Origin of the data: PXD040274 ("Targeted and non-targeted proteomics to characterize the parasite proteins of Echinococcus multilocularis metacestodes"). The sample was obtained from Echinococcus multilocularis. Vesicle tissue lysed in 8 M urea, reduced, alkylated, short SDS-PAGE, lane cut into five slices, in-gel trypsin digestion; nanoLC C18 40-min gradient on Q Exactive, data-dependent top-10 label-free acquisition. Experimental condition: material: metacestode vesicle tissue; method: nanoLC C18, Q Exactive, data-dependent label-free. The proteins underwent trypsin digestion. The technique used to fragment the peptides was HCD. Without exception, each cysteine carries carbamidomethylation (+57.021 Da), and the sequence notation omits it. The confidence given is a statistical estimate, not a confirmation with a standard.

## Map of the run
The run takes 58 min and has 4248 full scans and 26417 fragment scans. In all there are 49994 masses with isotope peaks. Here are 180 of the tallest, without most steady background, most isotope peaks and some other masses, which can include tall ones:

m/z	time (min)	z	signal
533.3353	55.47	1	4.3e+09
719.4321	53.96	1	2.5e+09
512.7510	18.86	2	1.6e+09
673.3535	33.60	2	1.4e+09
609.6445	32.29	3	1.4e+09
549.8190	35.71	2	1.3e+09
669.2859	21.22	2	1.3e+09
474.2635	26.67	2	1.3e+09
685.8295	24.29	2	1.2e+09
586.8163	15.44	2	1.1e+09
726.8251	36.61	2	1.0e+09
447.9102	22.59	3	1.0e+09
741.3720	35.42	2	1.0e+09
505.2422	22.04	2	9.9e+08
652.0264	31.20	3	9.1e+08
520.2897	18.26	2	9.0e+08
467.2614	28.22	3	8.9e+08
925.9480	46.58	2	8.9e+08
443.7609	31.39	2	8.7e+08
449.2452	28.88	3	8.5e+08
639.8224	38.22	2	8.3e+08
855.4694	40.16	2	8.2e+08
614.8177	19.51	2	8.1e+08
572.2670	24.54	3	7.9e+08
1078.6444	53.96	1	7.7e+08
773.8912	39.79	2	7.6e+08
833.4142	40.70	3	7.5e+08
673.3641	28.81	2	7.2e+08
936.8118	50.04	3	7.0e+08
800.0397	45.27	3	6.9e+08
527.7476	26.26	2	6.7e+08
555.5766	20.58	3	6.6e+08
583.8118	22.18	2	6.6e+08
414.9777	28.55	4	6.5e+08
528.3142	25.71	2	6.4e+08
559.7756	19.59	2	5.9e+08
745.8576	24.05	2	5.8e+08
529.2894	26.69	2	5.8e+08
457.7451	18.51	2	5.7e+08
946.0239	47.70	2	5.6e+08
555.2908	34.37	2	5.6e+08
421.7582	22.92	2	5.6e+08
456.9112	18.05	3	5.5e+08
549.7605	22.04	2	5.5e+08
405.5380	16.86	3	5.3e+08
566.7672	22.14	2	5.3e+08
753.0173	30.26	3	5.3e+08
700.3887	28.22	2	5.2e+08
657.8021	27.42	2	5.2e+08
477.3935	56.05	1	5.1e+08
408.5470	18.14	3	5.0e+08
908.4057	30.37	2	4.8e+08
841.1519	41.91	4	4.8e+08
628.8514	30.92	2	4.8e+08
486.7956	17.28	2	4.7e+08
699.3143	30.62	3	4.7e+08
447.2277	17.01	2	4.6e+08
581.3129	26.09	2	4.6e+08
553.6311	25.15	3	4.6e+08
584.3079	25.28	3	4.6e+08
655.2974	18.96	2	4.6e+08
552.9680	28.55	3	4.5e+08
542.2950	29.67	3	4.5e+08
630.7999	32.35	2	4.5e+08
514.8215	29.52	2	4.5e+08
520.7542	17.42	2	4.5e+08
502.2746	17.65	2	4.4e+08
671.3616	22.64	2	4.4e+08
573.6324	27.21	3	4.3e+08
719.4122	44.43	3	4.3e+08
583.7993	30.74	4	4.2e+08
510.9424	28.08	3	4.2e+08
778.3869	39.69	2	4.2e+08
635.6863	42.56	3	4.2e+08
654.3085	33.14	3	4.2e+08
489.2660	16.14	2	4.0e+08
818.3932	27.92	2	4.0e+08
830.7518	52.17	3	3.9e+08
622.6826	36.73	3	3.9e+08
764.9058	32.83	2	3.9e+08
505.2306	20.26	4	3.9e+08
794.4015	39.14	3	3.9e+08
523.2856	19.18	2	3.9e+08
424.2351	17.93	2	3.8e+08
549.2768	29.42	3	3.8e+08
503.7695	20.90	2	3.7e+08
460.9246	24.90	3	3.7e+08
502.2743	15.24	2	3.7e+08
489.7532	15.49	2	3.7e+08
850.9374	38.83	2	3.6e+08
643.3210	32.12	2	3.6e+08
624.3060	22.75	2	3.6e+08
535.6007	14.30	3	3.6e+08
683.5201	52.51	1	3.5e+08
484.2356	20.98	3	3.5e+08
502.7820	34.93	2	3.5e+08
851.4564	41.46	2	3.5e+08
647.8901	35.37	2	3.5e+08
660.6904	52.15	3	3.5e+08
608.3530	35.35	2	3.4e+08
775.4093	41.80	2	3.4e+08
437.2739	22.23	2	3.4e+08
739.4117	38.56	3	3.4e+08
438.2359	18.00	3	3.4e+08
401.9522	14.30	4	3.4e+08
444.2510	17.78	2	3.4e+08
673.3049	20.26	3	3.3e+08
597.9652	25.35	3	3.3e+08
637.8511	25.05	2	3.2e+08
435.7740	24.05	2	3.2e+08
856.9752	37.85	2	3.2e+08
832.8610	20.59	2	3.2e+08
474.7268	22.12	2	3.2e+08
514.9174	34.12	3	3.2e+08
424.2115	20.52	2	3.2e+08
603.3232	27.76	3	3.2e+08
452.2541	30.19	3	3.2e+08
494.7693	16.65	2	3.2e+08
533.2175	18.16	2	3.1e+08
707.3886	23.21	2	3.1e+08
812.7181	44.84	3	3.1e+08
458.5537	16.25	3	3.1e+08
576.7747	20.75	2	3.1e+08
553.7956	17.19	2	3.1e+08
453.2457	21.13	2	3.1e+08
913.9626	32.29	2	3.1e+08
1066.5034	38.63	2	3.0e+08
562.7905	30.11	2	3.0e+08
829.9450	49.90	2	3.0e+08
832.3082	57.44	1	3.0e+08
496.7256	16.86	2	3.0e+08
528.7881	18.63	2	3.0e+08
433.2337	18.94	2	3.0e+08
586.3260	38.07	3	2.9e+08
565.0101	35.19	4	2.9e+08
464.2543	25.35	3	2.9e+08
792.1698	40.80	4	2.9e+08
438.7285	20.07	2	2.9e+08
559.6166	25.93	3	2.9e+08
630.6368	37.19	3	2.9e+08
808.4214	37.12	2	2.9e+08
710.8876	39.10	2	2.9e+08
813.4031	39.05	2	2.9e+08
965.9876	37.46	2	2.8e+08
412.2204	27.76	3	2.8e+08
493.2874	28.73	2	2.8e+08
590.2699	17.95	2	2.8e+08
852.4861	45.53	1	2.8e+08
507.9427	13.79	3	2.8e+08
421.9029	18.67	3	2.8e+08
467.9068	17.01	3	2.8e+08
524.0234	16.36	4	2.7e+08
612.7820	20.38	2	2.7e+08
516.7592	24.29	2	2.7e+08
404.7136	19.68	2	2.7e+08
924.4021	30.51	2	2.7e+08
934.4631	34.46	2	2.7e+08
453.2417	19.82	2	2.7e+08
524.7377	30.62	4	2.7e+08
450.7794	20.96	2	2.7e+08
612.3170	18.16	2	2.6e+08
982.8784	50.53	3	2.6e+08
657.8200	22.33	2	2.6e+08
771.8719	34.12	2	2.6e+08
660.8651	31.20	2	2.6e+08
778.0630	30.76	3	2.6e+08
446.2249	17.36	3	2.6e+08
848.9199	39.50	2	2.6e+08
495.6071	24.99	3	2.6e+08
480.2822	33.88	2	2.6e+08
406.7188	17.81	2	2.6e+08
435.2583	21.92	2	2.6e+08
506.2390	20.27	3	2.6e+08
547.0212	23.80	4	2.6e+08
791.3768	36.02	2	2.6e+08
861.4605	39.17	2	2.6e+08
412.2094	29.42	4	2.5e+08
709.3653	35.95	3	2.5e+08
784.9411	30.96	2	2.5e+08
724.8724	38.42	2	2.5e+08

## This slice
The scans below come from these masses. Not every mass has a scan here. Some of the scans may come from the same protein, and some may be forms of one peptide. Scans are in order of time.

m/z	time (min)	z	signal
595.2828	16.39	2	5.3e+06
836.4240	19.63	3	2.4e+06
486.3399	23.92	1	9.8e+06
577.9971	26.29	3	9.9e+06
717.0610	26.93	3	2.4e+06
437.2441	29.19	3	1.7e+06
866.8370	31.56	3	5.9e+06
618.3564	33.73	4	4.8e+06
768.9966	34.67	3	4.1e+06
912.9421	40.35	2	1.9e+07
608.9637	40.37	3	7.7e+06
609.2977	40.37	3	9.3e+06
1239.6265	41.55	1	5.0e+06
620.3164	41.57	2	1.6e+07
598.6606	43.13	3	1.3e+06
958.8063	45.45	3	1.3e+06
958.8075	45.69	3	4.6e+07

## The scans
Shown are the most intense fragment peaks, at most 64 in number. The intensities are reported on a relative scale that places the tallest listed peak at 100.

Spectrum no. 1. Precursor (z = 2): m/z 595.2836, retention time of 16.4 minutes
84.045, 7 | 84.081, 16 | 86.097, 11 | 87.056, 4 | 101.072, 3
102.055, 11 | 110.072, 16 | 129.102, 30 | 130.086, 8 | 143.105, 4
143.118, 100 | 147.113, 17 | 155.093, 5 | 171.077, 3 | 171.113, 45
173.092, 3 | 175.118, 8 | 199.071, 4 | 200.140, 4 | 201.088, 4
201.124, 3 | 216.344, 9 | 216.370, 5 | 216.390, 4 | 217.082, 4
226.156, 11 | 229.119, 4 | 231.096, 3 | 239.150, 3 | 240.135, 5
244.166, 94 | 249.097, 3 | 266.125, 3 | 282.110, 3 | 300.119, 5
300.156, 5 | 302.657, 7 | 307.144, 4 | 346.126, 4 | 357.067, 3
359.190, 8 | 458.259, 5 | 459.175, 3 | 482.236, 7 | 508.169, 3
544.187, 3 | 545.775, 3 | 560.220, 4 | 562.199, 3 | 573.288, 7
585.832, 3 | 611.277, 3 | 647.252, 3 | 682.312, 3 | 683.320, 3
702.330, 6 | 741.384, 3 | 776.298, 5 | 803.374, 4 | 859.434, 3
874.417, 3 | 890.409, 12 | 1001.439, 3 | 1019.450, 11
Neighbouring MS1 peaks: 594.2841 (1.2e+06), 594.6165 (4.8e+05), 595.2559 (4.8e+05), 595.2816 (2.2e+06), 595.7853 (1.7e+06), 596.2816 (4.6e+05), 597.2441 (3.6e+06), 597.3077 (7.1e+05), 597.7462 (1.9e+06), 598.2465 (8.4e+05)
Explained peaks:
- 147.113: y1 +K
- 244.166: y2 +P
- 359.190: y3 +D
- 458.259: y4 +V
- 573.288: y5 +D
- 702.330: y6 +E
- 803.374: y7 +T
- 890.409: y8 +S
- 1019.450: y9 +E
- 171.113: b2 +AV
- 300.156: b3 +E
- 129.102: y1-H2O
- 130.086: y1-NH3
- 226.156: y2-H2O
- 1001.439: y9-H2O
- 143.118: a2
- 199.071: int ES-H2O
- 201.124: int VE-CO
- 217.082: int ES
- 229.119: int VE
- 231.096: int TE
- 346.126: int TED
- 459.175: int EDVD
- 84.045: Imm-E-H2O
- 84.081: Imm-K-NH3
- 102.055: Imm-E
First choice: AVESTEDVDPK, probability 0.99
From: Mitochondrial proton/calcium exchanger protein (EmuJ_000890400, A0A068YD90)

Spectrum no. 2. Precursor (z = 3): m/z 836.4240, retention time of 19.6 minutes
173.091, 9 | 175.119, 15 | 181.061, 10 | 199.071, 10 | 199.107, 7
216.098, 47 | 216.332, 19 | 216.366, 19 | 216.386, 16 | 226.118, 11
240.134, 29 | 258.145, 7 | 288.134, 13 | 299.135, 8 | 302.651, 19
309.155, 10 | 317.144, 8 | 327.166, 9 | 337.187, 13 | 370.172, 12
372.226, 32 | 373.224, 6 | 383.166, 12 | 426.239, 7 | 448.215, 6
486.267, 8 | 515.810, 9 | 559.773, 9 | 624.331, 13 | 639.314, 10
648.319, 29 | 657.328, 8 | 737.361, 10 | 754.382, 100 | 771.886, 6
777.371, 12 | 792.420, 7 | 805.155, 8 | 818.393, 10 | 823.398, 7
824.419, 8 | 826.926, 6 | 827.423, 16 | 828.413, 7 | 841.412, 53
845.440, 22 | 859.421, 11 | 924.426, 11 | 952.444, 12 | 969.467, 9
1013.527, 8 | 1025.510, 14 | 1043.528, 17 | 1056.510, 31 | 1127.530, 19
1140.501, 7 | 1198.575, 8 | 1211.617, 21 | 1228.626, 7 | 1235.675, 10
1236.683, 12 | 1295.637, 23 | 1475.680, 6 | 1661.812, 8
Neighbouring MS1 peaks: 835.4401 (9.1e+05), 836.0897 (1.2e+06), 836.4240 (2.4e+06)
Explained peaks:
- 372.226: y3 +PQK
- 486.267: y4 +N
- 657.328: y6 +GN
- 754.382: y7 +P
- 841.412: y8 +S
- 969.467: y9 +Q
- 1056.510: y10 +S
- 1127.530: y11 +A
- 1198.575: y12 +A
- 1295.637: y13 +P
- 648.319: y13^2
- 1661.812: y17
- 216.098: b2 +SQ
- 317.144: b3 +T
- 845.440: b8
- 1043.528: b10 +PT
- 1211.617: b12 +PA
- 258.145: y2-NH3
- 737.361: y7-NH3
- 823.398: y8-H2O
- 952.444: y9-NH3
- 639.314: y13-H2O^2
- 199.071: b2-NH3
- 299.135: b3-H2O
- 370.172: b4-H2O
- 827.423: b8-H2O
- 828.413: b8-NH3
- 1025.510: b10-H2O
- 824.419: b17-H2O^2
- 173.091: int TA
- 199.107: int PT
- 226.118: int PQ
- 240.134: int APA
- 327.166: int PAAS
- 337.187: int PAPA
- 383.166: int PGNN
First choice: SQTASLKEPTPAPAASQSPGNNPQK as its M+1 isotope, probability 0.99
From: Mitochondrial proton/calcium exchanger protein (EmuJ_000890400, A0A068YD90)

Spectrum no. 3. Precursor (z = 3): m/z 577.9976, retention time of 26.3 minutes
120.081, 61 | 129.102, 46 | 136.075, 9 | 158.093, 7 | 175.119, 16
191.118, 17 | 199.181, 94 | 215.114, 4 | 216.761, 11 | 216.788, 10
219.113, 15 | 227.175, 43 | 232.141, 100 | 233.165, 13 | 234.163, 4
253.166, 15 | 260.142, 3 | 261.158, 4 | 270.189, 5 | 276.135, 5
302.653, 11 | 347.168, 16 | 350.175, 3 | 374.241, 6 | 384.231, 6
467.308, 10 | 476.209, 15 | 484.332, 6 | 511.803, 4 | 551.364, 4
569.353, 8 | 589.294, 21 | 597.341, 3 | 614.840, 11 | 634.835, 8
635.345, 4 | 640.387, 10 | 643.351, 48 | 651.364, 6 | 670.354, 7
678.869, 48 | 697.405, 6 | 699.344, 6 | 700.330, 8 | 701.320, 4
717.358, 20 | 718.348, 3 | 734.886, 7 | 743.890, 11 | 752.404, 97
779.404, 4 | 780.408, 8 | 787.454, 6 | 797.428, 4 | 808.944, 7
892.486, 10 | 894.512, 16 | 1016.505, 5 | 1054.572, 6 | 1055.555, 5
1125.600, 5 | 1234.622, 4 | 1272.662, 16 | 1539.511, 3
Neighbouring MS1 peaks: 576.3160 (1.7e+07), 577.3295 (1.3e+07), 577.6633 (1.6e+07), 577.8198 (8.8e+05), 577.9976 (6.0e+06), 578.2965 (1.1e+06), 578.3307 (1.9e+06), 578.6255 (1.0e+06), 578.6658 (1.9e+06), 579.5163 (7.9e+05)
Explained peaks: no ion series assigned
First choice: not identified

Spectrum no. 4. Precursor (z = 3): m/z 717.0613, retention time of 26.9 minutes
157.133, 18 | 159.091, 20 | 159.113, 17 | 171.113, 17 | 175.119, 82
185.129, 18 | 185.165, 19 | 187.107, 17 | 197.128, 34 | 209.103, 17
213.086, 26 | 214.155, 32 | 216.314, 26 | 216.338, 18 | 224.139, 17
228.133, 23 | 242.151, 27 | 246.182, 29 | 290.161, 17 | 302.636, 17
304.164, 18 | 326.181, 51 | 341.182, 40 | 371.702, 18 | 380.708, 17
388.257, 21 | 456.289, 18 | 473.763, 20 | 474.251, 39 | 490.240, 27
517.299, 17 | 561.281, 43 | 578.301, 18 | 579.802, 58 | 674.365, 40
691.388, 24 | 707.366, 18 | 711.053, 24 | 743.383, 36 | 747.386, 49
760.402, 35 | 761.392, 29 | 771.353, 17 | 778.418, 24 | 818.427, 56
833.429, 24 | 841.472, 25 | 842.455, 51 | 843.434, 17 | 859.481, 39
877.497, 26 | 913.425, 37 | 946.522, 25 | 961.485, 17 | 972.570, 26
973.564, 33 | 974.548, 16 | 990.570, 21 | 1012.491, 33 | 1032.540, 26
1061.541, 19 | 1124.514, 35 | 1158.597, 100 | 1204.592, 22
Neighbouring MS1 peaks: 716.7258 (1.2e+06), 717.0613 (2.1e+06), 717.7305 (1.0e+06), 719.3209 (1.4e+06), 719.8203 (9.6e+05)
Explained peaks:
- 246.182: y2 +VK
- 159.113: y3^2 +A
- 388.257: y4 +A
- 517.299: y5 +E
- 747.386: y7 +TE
- 818.427: y8 +A
- 946.522: y9 +K
- 473.763: y9^2
- 1061.541: y10 +D
- 1158.597: y11 +P
- 579.802: y11^2
- 242.151: b2 +QL
- 578.301: b5 +QHA
- 691.388: b6 +I
- 778.418: b7 +S
- 877.497: b8 +V
- 990.570: b9 +L
- 224.139: b2-H2O
- 490.240: b4-NH3
- 561.281: b5-NH3
- 674.365: b6-NH3
- 760.402: b7-H2O
- 761.392: b7-NH3
- 380.708: b7-H2O^2
- 859.481: b8-H2O
- 972.570: b9-H2O
- 214.155: a2
- 711.053: precursor-NH3^3
- 157.133: int AI-CO
- 171.113: int AV
- 185.129: int AI
- 187.107: int SV
- 209.103: int HA
- 213.086: int PD
- 341.182: int PDK
First choice: QLQHAISVLPDKATEEAAVK as its M+1 isotope, probability 0.99
From: Mitochondrial proton/calcium exchanger protein (EmuJ_000890400, A0A068YD90)

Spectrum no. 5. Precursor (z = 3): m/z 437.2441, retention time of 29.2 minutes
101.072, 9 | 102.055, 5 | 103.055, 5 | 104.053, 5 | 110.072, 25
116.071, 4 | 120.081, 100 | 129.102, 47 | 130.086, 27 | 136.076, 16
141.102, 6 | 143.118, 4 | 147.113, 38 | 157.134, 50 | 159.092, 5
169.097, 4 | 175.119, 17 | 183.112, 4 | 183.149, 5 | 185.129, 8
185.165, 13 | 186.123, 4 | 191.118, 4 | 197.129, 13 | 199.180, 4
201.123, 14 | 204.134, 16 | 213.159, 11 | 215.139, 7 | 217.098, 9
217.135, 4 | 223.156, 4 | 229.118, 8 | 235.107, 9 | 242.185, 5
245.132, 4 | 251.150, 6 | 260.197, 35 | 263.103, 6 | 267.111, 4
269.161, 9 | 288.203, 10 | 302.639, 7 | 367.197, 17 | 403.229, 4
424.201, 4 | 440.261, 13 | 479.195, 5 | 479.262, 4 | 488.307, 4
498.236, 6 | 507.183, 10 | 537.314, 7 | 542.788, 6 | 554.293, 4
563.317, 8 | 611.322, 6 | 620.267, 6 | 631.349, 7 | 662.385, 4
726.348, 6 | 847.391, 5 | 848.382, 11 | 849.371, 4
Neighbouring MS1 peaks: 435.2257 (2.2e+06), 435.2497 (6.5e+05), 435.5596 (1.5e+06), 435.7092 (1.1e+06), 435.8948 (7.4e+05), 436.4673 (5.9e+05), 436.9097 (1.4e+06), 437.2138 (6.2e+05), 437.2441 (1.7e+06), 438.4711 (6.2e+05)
Explained peaks:
- 147.113: y1 +K
- 260.197: y2 +L
- 488.307: y4 +LD
- 185.129: b2 +AL
- 129.102: y1-H2O
- 130.086: y1-NH3
- 242.185: y2-H2O
- 554.293: y9-NH3^2
- 157.134: a2
- 479.262: int HLLD
- 101.072: Imm-Q
- 102.055: Imm-E
- 110.072: Imm-H
First choice: ALQEEHLLDLK as its M+1 isotope, probability 0.70
From: Mitochondrial proton/calcium exchanger protein (EmuJ_000890400, A0A068YD90), if the peptide is right

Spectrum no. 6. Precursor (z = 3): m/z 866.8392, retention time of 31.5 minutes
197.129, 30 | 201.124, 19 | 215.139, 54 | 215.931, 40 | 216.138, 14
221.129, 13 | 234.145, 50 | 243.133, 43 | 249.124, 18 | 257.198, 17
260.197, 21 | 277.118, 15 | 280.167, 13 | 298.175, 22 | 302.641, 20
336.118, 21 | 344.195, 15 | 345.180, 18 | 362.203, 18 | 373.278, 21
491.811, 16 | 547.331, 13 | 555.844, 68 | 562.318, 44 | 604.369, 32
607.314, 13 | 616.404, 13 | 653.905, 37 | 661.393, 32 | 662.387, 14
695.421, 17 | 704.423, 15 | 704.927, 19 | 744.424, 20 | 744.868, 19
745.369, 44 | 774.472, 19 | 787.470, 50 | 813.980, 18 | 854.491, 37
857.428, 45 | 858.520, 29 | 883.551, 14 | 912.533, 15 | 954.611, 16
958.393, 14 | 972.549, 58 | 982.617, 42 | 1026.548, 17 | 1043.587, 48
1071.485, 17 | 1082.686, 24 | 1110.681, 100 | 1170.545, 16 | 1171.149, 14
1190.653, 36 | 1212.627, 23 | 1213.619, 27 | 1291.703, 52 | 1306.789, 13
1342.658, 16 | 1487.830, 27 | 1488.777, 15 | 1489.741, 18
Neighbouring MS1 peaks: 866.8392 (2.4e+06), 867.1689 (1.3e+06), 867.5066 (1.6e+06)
Explained peaks:
- 260.197: y2 +LK
- 373.278: y3 +I
- 616.404: y6 +GSV
- 787.470: y8 +GN
- 972.549: y10 +NA
- 1043.587: y11 +A
- 1190.653: y12 +F
- 1291.703: y13 +T
- 1487.830: y15 +PV
- 744.424: y15^2
- 1171.149: y22^2
- 257.198: b2 +KK
- 883.551: b7
- 982.617: b8 +V
- 491.811: b8^2
- 1110.681: b9 +Q
- 555.844: b9^2
- 604.369: b10^2 +P
- 1306.789: b11 +V
- 653.905: b11^2
- 704.423: b12^2 +T
- 1026.548: y11-NH3
- 547.331: b9-NH3^2
- 695.421: b12-H2O^2
- 1082.686: a9
- 197.129: int PV
- 201.124: int VT
- 221.129: int TF-CO
- 249.124: int TF
- 280.167: int PVT-H2O
- 298.175: int PVT
- 704.927: b12^2 13C
First choice: KKPRPLYVQPVTFANAGNGSVILK as its M+1 isotope, probability 0.99
From: Dipeptidyl peptidase 3 (EmuJ_001028100, A0A068YK72)

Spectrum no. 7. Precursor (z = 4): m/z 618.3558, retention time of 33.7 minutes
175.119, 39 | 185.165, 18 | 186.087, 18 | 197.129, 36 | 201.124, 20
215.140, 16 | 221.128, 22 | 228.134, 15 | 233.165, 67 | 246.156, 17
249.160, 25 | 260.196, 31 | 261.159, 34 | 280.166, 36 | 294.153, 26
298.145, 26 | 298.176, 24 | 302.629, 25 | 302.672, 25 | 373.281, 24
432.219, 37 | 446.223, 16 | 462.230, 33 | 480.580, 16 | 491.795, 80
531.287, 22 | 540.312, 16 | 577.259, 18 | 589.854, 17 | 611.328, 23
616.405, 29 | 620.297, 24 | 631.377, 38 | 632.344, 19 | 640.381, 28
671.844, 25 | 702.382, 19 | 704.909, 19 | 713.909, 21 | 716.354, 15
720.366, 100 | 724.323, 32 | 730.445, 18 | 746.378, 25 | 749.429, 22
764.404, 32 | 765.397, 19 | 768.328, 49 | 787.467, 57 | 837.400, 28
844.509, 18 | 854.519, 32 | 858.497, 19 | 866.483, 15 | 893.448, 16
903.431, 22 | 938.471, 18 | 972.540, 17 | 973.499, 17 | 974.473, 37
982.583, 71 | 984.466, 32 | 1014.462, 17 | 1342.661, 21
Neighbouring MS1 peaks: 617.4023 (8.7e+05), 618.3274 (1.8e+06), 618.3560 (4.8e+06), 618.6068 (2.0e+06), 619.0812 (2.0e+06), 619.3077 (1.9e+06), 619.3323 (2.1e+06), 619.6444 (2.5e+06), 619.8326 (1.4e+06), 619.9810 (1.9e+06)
Explained peaks:
- 260.196: y2 +LK
- 373.281: y3 +I
- 616.405: y6 +GSV
- 730.445: y7 +N
- 787.467: y8 +G
- 858.497: y9 +A
- 972.540: y10 +N
- 854.519: b7
- 982.583: b8 +Q
- 491.795: b8^2
- 540.312: b9^2 +P
- 589.854: b10^2 +V
- 640.381: b11^2 +T
- 713.909: b12^2 +F
- 749.429: b13^2 +A
- 631.377: b11-H2O^2
- 704.909: b12-H2O^2
- 280.166: int PVT-H2O
- 298.176: int PVT
First choice: KPRPLYVQPVTFANAGNGSVILK as its M+1 isotope, probability 0.99
From: Dipeptidyl peptidase 3 (EmuJ_001028100, A0A068YK72)

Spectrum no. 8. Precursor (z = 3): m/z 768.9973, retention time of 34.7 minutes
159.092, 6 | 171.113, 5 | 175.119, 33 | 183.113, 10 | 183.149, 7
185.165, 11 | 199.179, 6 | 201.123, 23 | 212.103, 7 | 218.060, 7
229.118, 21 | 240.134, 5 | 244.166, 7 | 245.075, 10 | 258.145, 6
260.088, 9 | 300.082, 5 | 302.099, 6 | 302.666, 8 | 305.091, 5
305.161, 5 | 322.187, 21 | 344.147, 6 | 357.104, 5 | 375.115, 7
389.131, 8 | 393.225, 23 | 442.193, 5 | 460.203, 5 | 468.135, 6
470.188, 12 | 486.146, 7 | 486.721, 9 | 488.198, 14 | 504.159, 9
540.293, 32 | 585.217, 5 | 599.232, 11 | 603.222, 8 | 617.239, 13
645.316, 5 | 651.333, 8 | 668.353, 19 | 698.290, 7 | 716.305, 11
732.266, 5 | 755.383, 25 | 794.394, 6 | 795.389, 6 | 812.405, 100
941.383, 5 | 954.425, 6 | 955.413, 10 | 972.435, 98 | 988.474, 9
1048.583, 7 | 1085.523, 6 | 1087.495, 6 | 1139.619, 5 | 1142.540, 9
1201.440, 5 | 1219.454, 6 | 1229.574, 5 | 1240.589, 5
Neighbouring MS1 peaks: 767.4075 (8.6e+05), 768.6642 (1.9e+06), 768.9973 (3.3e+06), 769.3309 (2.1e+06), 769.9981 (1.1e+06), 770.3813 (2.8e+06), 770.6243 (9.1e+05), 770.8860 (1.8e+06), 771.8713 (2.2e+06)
Explained peaks: no ion series assigned
First choice: no confident match

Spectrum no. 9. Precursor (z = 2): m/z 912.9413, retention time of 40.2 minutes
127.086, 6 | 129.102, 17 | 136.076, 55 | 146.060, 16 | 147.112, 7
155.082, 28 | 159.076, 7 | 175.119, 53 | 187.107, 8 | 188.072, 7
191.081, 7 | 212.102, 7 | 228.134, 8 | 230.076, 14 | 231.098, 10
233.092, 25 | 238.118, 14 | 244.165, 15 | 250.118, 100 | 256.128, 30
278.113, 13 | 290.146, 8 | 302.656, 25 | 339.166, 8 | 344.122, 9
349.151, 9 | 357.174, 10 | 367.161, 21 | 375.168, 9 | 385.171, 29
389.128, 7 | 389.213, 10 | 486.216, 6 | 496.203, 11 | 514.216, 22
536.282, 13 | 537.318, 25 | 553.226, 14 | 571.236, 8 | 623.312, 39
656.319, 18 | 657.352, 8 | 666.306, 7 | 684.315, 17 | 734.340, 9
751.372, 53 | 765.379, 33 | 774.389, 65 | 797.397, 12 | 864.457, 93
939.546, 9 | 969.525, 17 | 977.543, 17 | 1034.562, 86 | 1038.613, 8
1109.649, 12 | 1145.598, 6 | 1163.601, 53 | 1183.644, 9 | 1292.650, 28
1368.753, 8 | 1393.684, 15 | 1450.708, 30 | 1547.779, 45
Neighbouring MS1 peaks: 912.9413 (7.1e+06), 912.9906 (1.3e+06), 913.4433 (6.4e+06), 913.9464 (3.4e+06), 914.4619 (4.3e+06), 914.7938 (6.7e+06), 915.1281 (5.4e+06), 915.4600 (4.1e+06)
Explained peaks:
- 175.119: y1 +R
- 290.146: y2 +D
- 389.213: y3 +V
- 536.282: y4 +F
- 623.312: y5 +S
- 751.372: y6 +Q
- 864.457: y7 +I
- 977.543: y8 +I
- 1034.562: y9 +G
- 1163.601: y10 +E
- 1292.650: y11 +E
- 1393.684: y12 +T
- 1450.708: y13 +G
- 1547.779: y14 +P
- 774.389: y14^2
- 278.113: b2 +NY
- 375.168: b3 +P
- 734.340: y6-NH3
- 1145.598: y10-H2O
- 765.379: y14-H2O^2
- 250.118: a2
- 127.086: int PG-CO
- 155.082: int PG
- 159.076: int GT
- 231.098: int TE
- 238.118: int PGT-H2O
- 256.128: int PGT
- 385.171: int PGTE
- 514.216: int PGTEE
- 571.236: int PGTEEG
- 136.076: Imm-Y
First choice: NYPGTEEGIIQSFVDR, probability 0.99
From: Dipeptidyl peptidase 3 (EmuJ_001028100, A0A068YK72)

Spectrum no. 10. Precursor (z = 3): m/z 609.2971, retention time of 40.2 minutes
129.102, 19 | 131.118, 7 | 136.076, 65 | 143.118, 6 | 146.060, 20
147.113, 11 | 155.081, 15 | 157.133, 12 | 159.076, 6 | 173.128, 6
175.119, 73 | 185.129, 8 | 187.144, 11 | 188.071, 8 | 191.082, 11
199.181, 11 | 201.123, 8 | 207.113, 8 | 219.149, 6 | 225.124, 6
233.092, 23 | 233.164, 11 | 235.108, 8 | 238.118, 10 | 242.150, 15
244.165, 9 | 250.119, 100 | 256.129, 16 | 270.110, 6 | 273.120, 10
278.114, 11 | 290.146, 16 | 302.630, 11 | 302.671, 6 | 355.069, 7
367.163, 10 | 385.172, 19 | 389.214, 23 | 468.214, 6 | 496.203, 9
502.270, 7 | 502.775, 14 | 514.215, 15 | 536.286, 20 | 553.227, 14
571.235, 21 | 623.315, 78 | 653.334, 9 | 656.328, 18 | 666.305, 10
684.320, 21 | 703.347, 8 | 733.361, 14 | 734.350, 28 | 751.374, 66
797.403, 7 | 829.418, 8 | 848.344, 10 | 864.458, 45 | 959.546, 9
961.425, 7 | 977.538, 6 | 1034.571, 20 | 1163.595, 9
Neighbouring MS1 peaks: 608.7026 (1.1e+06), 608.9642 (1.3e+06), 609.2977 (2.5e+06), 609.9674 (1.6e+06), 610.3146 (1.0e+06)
Explained peaks:
- 175.119: y1 +R
- 290.146: y2 +D
- 389.214: y3 +V
- 536.286: y4 +F
- 623.315: y5 +S
- 751.374: y6 +Q
- 864.458: y7 +I
- 977.538: y8 +I
- 1034.571: y9 +G
- 1163.595: y10 +E
- 278.114: b2 +NY
- 848.344: b8
- 961.425: b9 +I
- 273.120: y2-NH3
- 733.361: y6-H2O
- 734.350: y6-NH3
- 250.119: a2
- 155.081: int PG
- 159.076: int GT
- 207.113: int SF-CO
- 235.108: int SF
- 238.118: int PGT-H2O
- 242.150: int IQ
- 256.129: int PGT
- 385.172: int PGTE
- 514.215: int PGTEE
- 571.235: int PGTEEG
- 136.076: Imm-Y
First choice: NYPGTEEGIIQSFVDR as its M+1 isotope, probability 0.99
From: Dipeptidyl peptidase 3 (EmuJ_001028100, A0A068YK72)

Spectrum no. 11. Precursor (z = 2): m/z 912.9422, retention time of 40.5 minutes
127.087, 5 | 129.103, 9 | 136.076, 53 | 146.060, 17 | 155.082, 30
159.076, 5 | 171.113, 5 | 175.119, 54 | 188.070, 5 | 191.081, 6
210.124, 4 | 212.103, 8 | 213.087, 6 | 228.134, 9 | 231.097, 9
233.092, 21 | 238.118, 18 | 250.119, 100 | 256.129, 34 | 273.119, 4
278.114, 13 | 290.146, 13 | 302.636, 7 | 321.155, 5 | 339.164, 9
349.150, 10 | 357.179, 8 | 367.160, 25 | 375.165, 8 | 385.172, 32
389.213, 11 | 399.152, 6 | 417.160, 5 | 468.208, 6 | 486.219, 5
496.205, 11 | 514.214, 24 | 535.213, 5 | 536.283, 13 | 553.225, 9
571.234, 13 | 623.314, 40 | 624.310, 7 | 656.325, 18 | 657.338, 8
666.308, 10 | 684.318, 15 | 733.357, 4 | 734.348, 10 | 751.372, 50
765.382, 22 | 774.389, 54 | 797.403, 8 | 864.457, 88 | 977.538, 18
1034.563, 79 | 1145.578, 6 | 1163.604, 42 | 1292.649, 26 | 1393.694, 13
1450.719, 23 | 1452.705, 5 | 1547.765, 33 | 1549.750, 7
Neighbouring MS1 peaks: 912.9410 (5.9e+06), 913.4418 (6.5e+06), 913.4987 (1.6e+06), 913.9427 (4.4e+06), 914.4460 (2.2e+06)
The same precursor as scan 9 and at about the same time. Recurring here: scan 9's y8, y9, y10, y11, y12, y13, y14 and y14^2.
Explained peaks:
- 175.119: y1 +R
- 290.146: y2 +D
- 389.213: y3 +V
- 536.283: y4 +F
- 623.314: y5 +S
- 751.372: y6 +Q
- 864.457: y7 +I
- 977.538: y8 +I
- 1034.563: y9 +G
- 1163.604: y10 +E
- 1292.649: y11 +E
- 1393.694: y12 +T
- 1450.719: y13 +G
- 1547.765: y14 +P
- 774.389: y14^2
- 278.114: b2 +NY
- 375.165: b3 +P
- 273.119: y2-NH3
- 733.357: y6-H2O
- 734.348: y6-NH3
- 765.382: y14-H2O^2
- 250.119: a2
- 127.087: int PG-CO
- 155.082: int PG
- 159.076: int GT
- 171.113: int GI
- 213.087: int TE-H2O
- 231.097: int TE
- 238.118: int PGT-H2O
- 256.129: int PGT
- 385.172: int PGTE
- 417.160: int GTEE
- 514.214: int PGTEE
- 571.234: int PGTEEG
- 136.076: Imm-Y
First choice: NYPGTEEGIIQSFVDR, probability 0.99
From: Dipeptidyl peptidase 3 (EmuJ_001028100, A0A068YK72)

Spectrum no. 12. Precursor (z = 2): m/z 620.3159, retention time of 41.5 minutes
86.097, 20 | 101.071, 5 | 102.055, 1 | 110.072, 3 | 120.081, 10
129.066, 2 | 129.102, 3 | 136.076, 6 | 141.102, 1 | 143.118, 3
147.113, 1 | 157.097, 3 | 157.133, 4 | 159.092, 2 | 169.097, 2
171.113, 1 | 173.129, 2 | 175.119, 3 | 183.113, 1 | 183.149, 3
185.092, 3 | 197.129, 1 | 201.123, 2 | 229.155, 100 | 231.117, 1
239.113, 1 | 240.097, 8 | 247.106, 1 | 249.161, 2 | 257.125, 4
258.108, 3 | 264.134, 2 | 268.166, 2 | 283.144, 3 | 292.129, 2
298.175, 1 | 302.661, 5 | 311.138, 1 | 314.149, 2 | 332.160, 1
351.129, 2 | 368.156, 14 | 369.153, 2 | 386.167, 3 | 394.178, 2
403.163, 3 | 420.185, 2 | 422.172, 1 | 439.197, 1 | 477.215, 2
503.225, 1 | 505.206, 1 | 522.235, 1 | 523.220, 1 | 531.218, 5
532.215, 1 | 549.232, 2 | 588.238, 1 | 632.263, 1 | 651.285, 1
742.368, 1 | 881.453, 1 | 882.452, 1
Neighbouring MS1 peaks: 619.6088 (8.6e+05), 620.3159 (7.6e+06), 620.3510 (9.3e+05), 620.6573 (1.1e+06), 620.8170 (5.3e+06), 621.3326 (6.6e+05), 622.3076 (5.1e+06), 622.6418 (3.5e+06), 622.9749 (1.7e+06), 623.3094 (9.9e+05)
Explained peaks:
- 229.155: y2 +PL
- 258.108: b2 +EQ
- 386.167: b3 +Q
- 549.232: b4 +Y
- 240.097: b2-H2O
- 368.156: b3-H2O
- 531.218: b4-H2O
- 102.055: a1
- 257.125: int QQ
- 264.134: int QY-CO
- 283.144: int YF-CO
- 292.129: int QY
- 311.138: int YF
- 420.185: int QQY
- 439.197: int QYF
- 86.097: Imm-L/I
- 101.071: Imm-Q
- 120.081: Imm-F
- 136.076: Imm-Y
First choice: EQQYFTTIPL, probability 0.90
From: Dipeptidyl peptidase 3 (EmuJ_001028100, A0A068YK72)

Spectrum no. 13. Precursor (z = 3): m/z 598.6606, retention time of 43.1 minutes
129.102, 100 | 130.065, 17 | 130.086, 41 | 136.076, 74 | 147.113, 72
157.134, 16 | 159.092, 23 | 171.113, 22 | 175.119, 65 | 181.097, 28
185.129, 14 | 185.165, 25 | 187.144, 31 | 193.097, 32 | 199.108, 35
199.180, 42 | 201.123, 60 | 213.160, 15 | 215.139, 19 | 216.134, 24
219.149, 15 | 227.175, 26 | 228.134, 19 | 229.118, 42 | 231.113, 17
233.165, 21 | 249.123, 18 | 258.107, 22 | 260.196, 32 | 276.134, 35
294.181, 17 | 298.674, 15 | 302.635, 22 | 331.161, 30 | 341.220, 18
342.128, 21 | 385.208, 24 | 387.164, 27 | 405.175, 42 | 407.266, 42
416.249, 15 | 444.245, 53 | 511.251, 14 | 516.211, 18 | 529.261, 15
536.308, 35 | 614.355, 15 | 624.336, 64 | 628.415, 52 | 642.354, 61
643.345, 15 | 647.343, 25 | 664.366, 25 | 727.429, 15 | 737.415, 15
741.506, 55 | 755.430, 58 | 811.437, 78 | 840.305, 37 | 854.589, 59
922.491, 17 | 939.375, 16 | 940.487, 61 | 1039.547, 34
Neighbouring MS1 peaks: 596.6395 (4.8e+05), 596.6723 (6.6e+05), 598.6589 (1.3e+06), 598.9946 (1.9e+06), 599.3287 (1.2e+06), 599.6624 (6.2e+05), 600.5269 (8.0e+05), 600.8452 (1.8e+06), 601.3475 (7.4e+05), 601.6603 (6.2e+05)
Explained peaks:
- 147.113: y1 +K
- 260.196: y2 +L
- 407.266: y3 +F
- 536.308: y4 +E
- 664.366: y5 +Q
- 811.437: y6 +F
- 1039.547: y8 +VE
- 216.134: b2 +SK
- 331.161: b3 +D
- 444.245: b4 +I
- 755.430: b7 +PTI
- 129.102: y1-H2O
- 130.086: y1-NH3
- 647.343: y5-NH3
- 199.108: b2-NH3
- 624.336: b6-H2O
- 737.415: b7-H2O
- 416.249: a4
- 387.164: int EFQ-H2O
- 405.175: int EFQ
First choice: SKDIPTIVEFQEFLK, probability 0.99
From: Mitochondrial proton/calcium exchanger protein (EmuJ_000890400, A0A068YD90)

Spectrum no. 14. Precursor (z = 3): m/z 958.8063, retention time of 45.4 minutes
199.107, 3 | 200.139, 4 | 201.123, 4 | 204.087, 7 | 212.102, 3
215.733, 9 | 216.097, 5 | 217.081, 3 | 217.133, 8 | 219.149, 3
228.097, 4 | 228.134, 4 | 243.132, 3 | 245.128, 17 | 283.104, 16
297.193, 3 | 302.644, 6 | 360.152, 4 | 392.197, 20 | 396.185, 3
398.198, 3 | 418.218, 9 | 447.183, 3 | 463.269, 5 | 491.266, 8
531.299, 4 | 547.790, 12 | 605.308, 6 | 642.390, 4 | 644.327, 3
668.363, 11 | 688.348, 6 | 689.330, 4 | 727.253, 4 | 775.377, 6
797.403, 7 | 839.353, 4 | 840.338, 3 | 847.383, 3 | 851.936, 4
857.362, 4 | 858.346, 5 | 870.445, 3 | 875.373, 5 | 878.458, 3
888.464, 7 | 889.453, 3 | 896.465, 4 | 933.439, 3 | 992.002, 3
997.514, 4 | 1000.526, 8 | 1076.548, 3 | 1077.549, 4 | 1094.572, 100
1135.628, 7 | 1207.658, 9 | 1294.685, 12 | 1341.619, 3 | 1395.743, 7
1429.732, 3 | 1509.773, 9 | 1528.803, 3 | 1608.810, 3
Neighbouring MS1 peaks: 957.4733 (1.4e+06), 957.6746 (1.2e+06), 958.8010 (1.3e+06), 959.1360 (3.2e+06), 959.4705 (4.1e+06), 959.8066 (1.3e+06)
Explained peaks:
- 418.218: y3 +GWR
- 531.299: y4 +L
- 668.363: y5 +H
- 797.403: y6 +E
- 896.465: y7 +V
- 997.514: y8 +T
- 1094.572: y9 +P
- 547.790: y9^2
- 1207.658: y10 +I
- 1294.685: y11 +S
- 1395.743: y12 +T
- 1509.773: y13 +N
- 878.458: y15^2 +FV
- 1000.526: y17^2 +PF
- 360.152: b4
- 447.183: b5 +S
- 875.373: b9
- 1076.548: y9-H2O
- 1077.549: y9-NH3
- 992.002: y17-NH3^2
- 228.097: b3-H2O
- 857.362: b9-H2O
- 858.346: b9-NH3
- 847.383: a9
- 199.107: int PT
- 201.123: int SI
- 216.097: int NT
- 217.081: int SE
- 217.133: int PF-CO
- 245.128: int PF
- 392.197: int PFF
- 491.266: int PFFV
- 605.308: int PFFVN
First choice: STGNSEEGIPFFVNTSIPTVEHLGWR, probability 0.99
From: Dipeptidyl peptidase 3 (EmuJ_001028100, A0A068YK72)

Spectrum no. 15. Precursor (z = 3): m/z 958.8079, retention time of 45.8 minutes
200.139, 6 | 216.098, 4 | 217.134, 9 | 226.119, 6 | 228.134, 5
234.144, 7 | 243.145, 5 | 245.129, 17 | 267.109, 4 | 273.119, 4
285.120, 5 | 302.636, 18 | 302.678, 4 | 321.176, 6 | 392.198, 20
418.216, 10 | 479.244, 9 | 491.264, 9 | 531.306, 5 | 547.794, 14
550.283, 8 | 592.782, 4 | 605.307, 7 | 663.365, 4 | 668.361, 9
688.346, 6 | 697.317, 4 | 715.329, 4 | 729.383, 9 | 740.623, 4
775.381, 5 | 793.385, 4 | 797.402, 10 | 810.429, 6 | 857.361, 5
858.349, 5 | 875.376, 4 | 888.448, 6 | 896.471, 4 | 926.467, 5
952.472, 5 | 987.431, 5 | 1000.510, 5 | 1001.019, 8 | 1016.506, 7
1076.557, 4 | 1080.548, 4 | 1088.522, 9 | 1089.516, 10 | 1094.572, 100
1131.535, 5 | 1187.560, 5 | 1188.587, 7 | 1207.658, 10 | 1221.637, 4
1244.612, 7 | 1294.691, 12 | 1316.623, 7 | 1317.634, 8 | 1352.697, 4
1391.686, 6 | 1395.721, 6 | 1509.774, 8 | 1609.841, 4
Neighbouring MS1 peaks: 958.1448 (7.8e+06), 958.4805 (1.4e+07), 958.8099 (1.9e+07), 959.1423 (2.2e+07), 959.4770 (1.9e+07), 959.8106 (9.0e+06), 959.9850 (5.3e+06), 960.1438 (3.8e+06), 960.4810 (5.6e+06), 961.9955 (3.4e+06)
Same precursor as scan 14 and at about the same time. Recurring here: scan 14's y7, y9, y9^2, y10, y11, y12, y13 and y17^2.
Explained peaks:
- 418.216: y3 +GWR
- 531.306: y4 +L
- 668.361: y5 +H
- 797.402: y6 +E
- 896.471: y7 +V
- 1094.572: y9 +PT
- 547.794: y9^2
- 1207.658: y10 +I
- 1294.691: y11 +S
- 1395.721: y12 +T
- 1509.774: y13 +N
- 1000.510: y17^2
- 875.376: b9
- 1076.557: y9-H2O
- 857.361: b9-H2O
- 858.349: b9-NH3
- 273.119: int TGN
- 392.198: int PFF
- 491.264: int PFFV
- 605.307: int PFFVN
- 1001.019: y17^2 13C
First choice: STGNSEEGIPFFVNTSIPTVEHLGWR, probability 0.90
From: Dipeptidyl peptidase 3 (EmuJ_001028100, A0A068YK72)

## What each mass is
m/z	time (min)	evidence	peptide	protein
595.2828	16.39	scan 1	AVESTEDVDPK	Mitochondrial proton/calcium exchanger protein (A0A068YD90)
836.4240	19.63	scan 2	SQTASLKEPTPAPAASQSPGNNPQK as its M+1 isotope	Mitochondrial proton/calcium exchanger protein (A0A068YD90)
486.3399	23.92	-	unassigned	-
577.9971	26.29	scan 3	unassigned	-
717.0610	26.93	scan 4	QLQHAISVLPDKATEEAAVK as its M+1 isotope	Mitochondrial proton/calcium exchanger protein (A0A068YD90)
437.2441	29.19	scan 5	ALQEEHLLDLK as its M+1 isotope (uncertain)	Mitochondrial proton/calcium exchanger protein (A0A068YD90), if the peptide is right
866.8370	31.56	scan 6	KKPRPLYVQPVTFANAGNGSVILK as its M+1 isotope	Dipeptidyl peptidase 3 (A0A068YK72)
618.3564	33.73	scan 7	KPRPLYVQPVTFANAGNGSVILK as its M+1 isotope	Dipeptidyl peptidase 3 (A0A068YK72)
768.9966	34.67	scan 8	unassigned	-
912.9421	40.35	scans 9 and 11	NYPGTEEGIIQSFVDR	Dipeptidyl peptidase 3 (A0A068YK72)
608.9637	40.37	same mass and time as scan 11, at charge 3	NYPGTEEGIIQSFVDR	Dipeptidyl peptidase 3 (A0A068YK72)
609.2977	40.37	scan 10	NYPGTEEGIIQSFVDR as its M+1 isotope	Dipeptidyl peptidase 3 (A0A068YK72)
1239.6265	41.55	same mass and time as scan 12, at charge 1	EQQYFTTIPL	Dipeptidyl peptidase 3 (A0A068YK72)
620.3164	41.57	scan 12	EQQYFTTIPL	Dipeptidyl peptidase 3 (A0A068YK72)
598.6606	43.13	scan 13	SKDIPTIVEFQEFLK	Mitochondrial proton/calcium exchanger protein (A0A068YD90)
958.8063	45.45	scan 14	STGNSEEGIPFFVNTSIPTVEHLGWR	Dipeptidyl peptidase 3 (A0A068YK72)
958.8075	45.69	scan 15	STGNSEEGIPFFVNTSIPTVEHLGWR	Dipeptidyl peptidase 3 (A0A068YK72)

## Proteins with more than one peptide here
- Scans 1, 2, 4 and 13: 4 peptides of Mitochondrial proton/calcium exchanger protein (EmuJ_000890400, A0A068YD90). These scans cover residues 97-121, 257-271 and 413-443 of its 899 residues. Scan 5 may belong here too.
- Scans 6, 7, 9, 10, 11, 12, 14 and 15: 5 peptides of Dipeptidyl peptidase 3 (EmuJ_001028100, A0A068YK72). These scans cover residues 624-649, 656-695 and 717-726 of its 726 residues.